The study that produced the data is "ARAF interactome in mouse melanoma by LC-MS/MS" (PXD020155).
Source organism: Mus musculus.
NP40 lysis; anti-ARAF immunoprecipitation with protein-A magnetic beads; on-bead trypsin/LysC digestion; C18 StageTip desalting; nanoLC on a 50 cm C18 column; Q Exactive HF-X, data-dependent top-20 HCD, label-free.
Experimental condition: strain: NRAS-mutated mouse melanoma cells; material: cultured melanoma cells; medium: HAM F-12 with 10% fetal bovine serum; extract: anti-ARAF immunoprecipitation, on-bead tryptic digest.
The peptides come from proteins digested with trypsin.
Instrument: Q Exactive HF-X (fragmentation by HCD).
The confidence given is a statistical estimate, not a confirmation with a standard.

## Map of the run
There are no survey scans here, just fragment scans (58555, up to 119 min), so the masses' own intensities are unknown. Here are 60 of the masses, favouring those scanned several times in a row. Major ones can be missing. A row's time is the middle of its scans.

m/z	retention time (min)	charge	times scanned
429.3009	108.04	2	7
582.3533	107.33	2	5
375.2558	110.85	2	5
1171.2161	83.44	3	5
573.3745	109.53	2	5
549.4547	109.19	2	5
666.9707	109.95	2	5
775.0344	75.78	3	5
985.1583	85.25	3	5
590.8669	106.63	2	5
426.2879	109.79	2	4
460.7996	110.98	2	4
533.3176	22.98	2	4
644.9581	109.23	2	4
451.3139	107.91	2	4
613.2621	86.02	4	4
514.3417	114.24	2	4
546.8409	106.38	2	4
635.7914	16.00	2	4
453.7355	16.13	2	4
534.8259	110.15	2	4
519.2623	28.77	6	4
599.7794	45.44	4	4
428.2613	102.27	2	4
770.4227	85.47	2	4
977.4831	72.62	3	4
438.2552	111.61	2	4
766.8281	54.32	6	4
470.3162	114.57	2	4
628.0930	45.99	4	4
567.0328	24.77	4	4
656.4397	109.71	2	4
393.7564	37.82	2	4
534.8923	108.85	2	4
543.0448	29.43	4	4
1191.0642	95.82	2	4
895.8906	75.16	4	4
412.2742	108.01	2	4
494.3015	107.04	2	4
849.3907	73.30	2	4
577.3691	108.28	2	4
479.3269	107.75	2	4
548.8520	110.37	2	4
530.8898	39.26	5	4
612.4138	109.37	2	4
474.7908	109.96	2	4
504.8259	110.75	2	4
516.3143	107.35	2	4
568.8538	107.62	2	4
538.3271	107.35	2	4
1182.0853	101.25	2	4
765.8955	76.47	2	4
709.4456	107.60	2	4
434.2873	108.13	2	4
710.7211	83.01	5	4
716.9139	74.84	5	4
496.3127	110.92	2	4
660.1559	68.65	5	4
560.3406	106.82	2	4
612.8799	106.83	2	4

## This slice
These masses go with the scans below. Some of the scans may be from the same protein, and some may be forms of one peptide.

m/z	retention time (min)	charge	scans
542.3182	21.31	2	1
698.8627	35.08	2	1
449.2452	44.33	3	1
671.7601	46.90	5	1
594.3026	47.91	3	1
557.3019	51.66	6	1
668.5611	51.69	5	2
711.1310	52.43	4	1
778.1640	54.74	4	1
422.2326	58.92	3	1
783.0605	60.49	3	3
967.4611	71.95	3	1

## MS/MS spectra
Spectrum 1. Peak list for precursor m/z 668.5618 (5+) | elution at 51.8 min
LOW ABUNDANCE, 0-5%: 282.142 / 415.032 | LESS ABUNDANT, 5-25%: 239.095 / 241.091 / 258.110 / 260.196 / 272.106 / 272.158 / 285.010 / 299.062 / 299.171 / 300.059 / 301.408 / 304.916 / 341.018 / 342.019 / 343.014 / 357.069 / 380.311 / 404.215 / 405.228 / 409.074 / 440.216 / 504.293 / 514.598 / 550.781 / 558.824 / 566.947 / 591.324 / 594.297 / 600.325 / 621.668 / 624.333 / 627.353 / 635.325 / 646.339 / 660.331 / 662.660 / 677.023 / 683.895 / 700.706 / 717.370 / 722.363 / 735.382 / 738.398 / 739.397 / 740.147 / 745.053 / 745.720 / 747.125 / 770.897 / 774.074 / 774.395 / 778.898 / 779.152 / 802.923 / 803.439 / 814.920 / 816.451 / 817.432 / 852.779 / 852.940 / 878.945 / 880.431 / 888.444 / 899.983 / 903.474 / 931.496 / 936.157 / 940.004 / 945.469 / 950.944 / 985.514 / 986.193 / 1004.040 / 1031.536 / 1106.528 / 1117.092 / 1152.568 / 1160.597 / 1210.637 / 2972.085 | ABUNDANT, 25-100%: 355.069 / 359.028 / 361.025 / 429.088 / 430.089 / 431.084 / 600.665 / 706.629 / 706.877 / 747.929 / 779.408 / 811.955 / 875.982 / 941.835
Peptide candidates:
- LIGTMPGIHVSPEQQQQQLHSLREQVRTK (99%)
From: Mediator of RNA polymerase II transcription subunit 9 (Med9, Q8VCS6)
Peak annotations: 941.84 y24+++; 875.98 y14++; 811.96 y13++; 747.93 y12++; 1160.60 y19++; 903.47 b24+++; 940.00 y15++; 852.78 y21+++; 627.35 y10++; 745.05 y18+++; 683.90 y11++; 504.29 PGIHV internal; 803.44 y13-NH3++; 1004.04 y16++; 931.50 y15-NH3++; 722.36 b14-NH3++; 558.82 y9++; 774.07 y19+++; 985.51 y25+++; 1117.09 y18++; 591.32 PGIHVS internal; 272.16 IGT internal
Probably mixed in: LNAM(+15.99)ERQLQSVAELEQK (3+), giving 299.17 b3; 404.22 y3; 646.34 y5; 717.37 y6; 1031.54 y9

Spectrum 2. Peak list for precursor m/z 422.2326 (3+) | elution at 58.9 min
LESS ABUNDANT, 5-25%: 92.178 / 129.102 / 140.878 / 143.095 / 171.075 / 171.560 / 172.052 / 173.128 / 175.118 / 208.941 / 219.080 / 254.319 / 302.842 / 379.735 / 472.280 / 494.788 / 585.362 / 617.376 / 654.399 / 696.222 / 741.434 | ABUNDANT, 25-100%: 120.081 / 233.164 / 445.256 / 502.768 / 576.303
Peptide candidates: none found

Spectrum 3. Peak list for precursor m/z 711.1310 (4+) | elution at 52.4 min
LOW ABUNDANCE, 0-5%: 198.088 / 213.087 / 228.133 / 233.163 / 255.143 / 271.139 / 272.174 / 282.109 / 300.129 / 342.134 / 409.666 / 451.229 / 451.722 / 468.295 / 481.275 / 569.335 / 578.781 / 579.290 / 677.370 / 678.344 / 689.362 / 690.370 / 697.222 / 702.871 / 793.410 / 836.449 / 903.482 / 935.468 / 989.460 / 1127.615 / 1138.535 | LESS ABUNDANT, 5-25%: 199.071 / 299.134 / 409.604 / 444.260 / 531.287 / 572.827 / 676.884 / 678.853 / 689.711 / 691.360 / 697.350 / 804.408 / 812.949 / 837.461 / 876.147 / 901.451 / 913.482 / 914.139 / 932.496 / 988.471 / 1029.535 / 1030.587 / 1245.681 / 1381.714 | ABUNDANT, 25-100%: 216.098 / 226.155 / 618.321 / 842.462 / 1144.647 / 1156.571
Peptide candidates:
- NTTPLTRPPPGLTNPKPASPWSSTAPR (99%)
From: Trinucleotide repeat-containing gene 6B protein (Tnrc6b, Q8BKI2)
Peak annotations: 1156.57 y11; 842.46 y24+++; 226.16 PK internal; 216.10 b2; 618.32 y6; 876.15 y25+++; 901.45 y8; 531.29 y5; 299.13 b3-H2O; 691.36 y13++; 988.47 y9; 1245.68 b12; 804.41 y7; 1029.54 y20++; 199.07 b2-NH3; 444.26 y4; 1381.71 y13; 932.50 y18++; 578.78 y11++; 468.30 PLTR internal; 451.23 y8++; 198.09 b2-H2O; 481.28 PKPAS internal; 255.14 y2-NH3; 272.17 y2

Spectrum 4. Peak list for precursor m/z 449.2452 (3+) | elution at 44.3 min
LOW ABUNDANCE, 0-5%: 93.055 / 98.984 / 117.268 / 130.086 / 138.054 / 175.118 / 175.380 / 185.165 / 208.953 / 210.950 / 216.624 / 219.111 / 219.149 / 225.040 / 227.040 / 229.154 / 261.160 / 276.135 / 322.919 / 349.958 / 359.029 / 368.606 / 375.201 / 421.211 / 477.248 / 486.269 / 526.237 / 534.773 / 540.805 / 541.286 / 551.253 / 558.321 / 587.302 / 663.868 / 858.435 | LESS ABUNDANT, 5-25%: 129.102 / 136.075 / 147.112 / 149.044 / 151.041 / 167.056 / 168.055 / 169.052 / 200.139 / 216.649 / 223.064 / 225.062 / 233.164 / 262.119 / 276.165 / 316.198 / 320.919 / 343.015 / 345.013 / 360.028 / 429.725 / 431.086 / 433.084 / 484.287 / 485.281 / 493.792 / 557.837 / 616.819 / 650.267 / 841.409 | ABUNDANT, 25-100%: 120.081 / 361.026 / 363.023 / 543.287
Peptide candidates:
- LFNIPAERETR (80%)
From: Ubiquitin carboxyl-terminal hydrolase 4 (Usp4, P35123), if the peptide is right
Peak annotations: 120.08 F immonium; 543.29 y9++; 616.82 y10++; 233.16 a2; 429.73 y7++; 276.17 y2; 841.41 y7-NH3; 375.20 b3; 486.27 y8++; 858.44 y7; 421.21 y7-NH3++; 261.16 b2; 175.12 y1; 534.77 y9-NH3++

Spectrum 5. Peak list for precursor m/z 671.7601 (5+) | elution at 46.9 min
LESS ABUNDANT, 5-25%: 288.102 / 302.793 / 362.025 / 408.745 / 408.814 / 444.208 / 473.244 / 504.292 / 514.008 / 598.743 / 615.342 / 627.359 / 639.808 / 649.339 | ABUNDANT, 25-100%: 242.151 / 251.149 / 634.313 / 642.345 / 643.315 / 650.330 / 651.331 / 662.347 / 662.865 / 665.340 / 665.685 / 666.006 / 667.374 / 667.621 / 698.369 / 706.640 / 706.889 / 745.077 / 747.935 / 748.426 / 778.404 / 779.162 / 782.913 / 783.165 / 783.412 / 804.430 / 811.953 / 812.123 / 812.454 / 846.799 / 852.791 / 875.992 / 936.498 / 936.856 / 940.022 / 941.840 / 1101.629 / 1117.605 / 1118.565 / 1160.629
Against scan 1, the neutral mass is about 15.99 Da heavier. Recurring here: scan 1's y10++, y12++, y13++, y14++, y15++, y21+++ and y24+++.
Peptide candidates:
- LIGTM(+15.99)PGIHVSPEQQQQQLHSLREQVRTK (90%)
From: Mediator of RNA polymerase II transcription subunit 9 (Med9, Q8VCS6)
Peak annotations: 812.45 y13++ isotope; 941.84 y24+++; 811.95 y13++; 875.99 y14++; 940.02 y15++; 747.94 y12++; 936.50 b9; 852.79 y21+++; 745.08 y18+++; 1160.63 y19++; 504.29 PGIHV internal; 627.36 y10++

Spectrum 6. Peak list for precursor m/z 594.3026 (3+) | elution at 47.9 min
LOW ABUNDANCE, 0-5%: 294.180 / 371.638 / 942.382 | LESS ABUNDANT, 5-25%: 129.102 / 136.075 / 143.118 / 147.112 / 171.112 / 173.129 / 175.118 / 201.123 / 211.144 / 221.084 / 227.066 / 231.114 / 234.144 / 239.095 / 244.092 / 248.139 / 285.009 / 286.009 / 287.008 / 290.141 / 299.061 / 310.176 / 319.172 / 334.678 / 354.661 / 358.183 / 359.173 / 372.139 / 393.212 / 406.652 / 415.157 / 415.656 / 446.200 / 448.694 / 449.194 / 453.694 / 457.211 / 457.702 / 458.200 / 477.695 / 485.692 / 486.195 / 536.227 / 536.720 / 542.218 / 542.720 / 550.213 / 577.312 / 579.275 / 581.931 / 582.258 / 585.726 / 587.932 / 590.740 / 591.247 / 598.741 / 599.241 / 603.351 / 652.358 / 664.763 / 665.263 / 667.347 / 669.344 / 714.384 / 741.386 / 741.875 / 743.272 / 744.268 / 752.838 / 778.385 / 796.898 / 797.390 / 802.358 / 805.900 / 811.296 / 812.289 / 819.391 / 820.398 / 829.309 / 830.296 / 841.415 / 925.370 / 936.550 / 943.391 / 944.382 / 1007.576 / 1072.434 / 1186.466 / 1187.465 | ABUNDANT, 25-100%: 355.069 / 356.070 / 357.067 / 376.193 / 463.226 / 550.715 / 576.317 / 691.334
Peptide candidates:
- VAEDETEAGVKFTGLSK (90%)
From: Amino acid transporter heavy chain SLC3A2 (Slc3a2, P10852)
Peak annotations: 143.12 a2; 841.42 y16++; 805.90 y15++; 129.10 y1-H2O; 171.11 b2; 936.55 y9; 147.11 y1; 797.39 y15-NH3++; 234.14 y2; 796.90 y15-H2O++

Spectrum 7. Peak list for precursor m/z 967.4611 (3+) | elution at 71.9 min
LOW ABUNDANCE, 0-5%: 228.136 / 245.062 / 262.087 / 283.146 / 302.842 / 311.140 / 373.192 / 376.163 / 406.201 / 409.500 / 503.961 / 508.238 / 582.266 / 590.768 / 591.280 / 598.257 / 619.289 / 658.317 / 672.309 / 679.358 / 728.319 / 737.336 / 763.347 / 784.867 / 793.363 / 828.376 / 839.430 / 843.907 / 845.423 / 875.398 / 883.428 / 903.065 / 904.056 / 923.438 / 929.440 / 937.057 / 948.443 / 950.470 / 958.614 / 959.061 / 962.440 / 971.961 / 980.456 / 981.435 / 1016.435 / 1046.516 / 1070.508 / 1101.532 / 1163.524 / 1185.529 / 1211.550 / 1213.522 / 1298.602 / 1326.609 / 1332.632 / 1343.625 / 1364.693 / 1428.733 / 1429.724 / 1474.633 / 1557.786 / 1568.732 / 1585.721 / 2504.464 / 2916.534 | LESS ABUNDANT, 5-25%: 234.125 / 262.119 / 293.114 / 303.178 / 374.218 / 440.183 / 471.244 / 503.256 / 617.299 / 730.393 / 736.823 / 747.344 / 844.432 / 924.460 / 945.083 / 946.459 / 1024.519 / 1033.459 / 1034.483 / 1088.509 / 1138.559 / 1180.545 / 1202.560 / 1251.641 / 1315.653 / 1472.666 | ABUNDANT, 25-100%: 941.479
Peptide candidates: no peptide assigned

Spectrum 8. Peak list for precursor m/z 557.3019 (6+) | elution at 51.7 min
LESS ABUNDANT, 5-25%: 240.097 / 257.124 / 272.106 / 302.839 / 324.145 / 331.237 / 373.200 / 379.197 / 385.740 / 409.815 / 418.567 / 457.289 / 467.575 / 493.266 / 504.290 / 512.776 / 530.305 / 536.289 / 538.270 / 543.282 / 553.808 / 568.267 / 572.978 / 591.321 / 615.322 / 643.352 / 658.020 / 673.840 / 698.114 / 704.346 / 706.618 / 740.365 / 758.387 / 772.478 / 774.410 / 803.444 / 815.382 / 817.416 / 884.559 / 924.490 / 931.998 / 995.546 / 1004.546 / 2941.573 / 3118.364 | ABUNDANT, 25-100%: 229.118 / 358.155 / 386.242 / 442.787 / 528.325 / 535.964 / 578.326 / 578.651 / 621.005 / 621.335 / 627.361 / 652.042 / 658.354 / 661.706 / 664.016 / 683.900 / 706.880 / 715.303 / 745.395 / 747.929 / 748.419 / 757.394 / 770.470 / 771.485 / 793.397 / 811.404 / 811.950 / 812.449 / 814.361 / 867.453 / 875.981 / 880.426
The same neutral mass as scan 1, in a different charge state and at about the same time. Shared peaks include that scan's y10++, y11++, y12++, y13++ and y14++.
Peptide candidates:
- LIGTMPGIHVSPEQQQQQLHSLREQVRTK (60%)
From: Mediator of RNA polymerase II transcription subunit 9 (Med9, Q8VCS6), if the peptide is right
Peak annotations: 747.93 y12++; 627.36 y10++; 683.90 y11++; 875.98 y14++; 811.95 y13++; 803.44 y13-NH3++; 995.55 y16-NH3++; 418.57 y10+++; 553.81 b11++

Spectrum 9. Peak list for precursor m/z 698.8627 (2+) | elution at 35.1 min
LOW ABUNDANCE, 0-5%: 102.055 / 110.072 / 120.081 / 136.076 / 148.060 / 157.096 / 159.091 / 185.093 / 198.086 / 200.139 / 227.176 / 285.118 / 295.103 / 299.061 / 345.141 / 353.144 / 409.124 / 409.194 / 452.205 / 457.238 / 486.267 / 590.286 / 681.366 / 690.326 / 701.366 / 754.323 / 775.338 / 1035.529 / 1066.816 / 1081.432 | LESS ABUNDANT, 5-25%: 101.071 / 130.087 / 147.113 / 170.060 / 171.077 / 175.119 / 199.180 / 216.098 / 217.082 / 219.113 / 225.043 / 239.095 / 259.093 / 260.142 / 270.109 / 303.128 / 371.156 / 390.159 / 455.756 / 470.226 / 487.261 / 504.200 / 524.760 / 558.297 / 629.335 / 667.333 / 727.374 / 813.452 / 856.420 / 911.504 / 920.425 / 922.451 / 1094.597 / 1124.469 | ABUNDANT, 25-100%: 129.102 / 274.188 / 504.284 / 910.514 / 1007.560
Peptide candidates:
- SSQSPPLAAAGPSAR (99%)
From: E3 ubiquitin-protein ligase TTC3 (Ttc3, O88196)
Peak annotations: 504.28 y11++; 1007.56 y11; 910.51 y10; 101.07 Q immonium; 1094.60 y12; 629.34 y7; 487.26 y5; 558.30 y6; 216.10 SQ internal; 390.16 b4; 303.13 b3; 470.23 y5-NH3; 175.12 y1; 813.45 y9; 455.76 y10++; 198.09 SQ-H2O internal; 285.12 b3-H2O; 185.09 SP internal; 157.10 SP-CO internal

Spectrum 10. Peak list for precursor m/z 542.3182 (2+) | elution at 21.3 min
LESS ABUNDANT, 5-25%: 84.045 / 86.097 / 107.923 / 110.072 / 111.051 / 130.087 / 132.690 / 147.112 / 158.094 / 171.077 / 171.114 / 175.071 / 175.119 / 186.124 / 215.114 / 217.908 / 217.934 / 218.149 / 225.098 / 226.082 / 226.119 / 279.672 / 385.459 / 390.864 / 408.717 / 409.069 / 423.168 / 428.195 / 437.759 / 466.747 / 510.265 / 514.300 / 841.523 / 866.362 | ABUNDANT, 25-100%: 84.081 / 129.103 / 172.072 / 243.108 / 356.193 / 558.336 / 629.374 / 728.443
Peptide candidates:
- NGAIVAPGKTR (99%)
From: Trinucleotide repeat-containing gene 6B protein (Tnrc6b, Q8BKI2)
Peak annotations: 243.11 b3; 728.44 y7; 629.37 y6; 558.34 y5; 172.07 b2; 84.08 K-NH3 immonium; 356.19 b4; 841.52 y8; 86.10 L/I immonium; 215.11 a3; 175.12 y1; 226.08 b3-NH3; 158.09 y1-NH3; 186.12 GK internal; 225.10 b3-H2O; 226.12 APG internal; 171.11 VA internal; 279.67 y5++

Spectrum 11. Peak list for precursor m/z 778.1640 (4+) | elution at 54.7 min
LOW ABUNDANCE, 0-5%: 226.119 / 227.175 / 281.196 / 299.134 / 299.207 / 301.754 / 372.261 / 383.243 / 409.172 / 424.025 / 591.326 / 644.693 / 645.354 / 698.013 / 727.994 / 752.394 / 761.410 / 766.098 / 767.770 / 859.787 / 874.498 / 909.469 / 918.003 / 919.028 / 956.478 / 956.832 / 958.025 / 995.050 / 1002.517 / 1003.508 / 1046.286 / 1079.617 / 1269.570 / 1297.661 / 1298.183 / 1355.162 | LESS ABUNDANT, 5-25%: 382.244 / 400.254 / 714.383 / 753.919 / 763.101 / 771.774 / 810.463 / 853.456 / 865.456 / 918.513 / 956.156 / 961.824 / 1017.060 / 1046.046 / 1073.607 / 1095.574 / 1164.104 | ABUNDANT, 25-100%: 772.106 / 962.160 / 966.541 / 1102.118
Against scan 1, the neutral mass is about 229.15 Da lighter. Shifted by that mass, divided by the ion's charge: that scan's y14++ to 761.41 (y12++ here), y18++ to 1002.52 (y16++ here), y19++ to 1046.05 (y17++ here), y24+++ to 865.46 (y22+++ here).
Peptide candidates:
- LIGTMPGIHVSPEQQQQQLHSLREQVR (90%)
From: Mediator of RNA polymerase II transcription subunit 9 (Med9, Q8VCS6)
Peak annotations: 962.16 y25+++ isotope; 961.82 y25+++; 865.46 y22+++; 1046.05 y17++; 1164.10 y19++; 1095.57 y18++; 1002.52 y16++; 227.18 b2; 1297.66 y22++; 761.41 y12++

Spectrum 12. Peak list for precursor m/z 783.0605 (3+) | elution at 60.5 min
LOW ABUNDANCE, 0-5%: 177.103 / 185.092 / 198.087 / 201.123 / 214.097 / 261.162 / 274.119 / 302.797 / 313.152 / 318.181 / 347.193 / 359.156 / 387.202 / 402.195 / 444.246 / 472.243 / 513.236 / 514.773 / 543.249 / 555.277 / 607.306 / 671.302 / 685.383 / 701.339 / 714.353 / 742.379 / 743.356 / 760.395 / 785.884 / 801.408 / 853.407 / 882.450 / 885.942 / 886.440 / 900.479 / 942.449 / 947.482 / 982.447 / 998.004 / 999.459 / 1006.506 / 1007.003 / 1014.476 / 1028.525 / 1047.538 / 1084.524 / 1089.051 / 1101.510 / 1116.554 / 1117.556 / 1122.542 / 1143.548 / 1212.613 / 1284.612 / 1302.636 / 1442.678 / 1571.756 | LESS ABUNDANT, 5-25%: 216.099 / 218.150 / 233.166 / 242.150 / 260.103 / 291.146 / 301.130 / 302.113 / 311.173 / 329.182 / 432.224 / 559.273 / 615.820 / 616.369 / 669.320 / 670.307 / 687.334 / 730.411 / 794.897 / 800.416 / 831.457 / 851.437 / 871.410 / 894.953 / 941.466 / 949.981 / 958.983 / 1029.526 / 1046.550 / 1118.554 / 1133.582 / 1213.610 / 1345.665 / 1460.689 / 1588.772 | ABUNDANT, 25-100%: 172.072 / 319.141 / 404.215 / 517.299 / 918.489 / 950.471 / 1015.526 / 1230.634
Peptide candidates: unidentified
Several fragments fit a peptide of similar m/z: NGFIQSLKDDPSQSTNVLGEAK (3+), giving 172.07 b2; 218.15 y2; 319.14 b3; 347.19 y3; 404.22 y4; 432.22 b4; 517.30 y5; 616.37 y6; 730.41 y7; 760.40 b7; 831.46 y8; 918.49 y9; 1046.55 y10; 1118.55 b10; 1133.58 y11; 1230.63 y12; 1302.64 b12; 1345.67 y13; 1460.69 y14; 1588.77 y15

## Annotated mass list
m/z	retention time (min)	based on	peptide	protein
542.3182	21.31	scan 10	NGAIVAPGKTR	Tnrc6b
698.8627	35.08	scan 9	SSQSPPLAAAGPSAR	Ttc3
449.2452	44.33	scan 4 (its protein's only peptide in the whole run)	LFNIPAERETR (uncertain)	Usp4, if the peptide is right (rests on one peptide)
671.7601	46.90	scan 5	LIGTM(+15.99)PGIHVSPEQQQQQLHSLREQVRTK	Med9
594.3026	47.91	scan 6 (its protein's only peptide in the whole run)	VAEDETEAGVKFTGLSK	Slc3a2 (rests on one peptide)
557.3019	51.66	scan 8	LIGTMPGIHVSPEQQQQQLHSLREQVRTK (uncertain)	Med9, if the peptide is right
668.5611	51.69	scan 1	LIGTMPGIHVSPEQQQQQLHSLREQVRTK	Med9
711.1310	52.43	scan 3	NTTPLTRPPPGLTNPKPASPWSSTAPR	Tnrc6b
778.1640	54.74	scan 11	LIGTMPGIHVSPEQQQQQLHSLREQVR	Med9
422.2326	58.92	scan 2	unlabelled	-
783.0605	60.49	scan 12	unlabelled	-
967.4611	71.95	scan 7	unlabelled	-

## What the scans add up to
- Scans 1, 5 and 11: 2 peptides of Mediator of RNA polymerase II transcription subunit 9 (Med9, Q8VCS6). These scans cover residues 96-124 of its 142 residues. Scan 8 may belong here too.
- Scans 3 and 10: 2 peptides of Trinucleotide repeat-containing gene 6B protein (Tnrc6b, Q8BKI2). These scans cover residues 1396-1406 and 1571-1597 of its 1810 residues.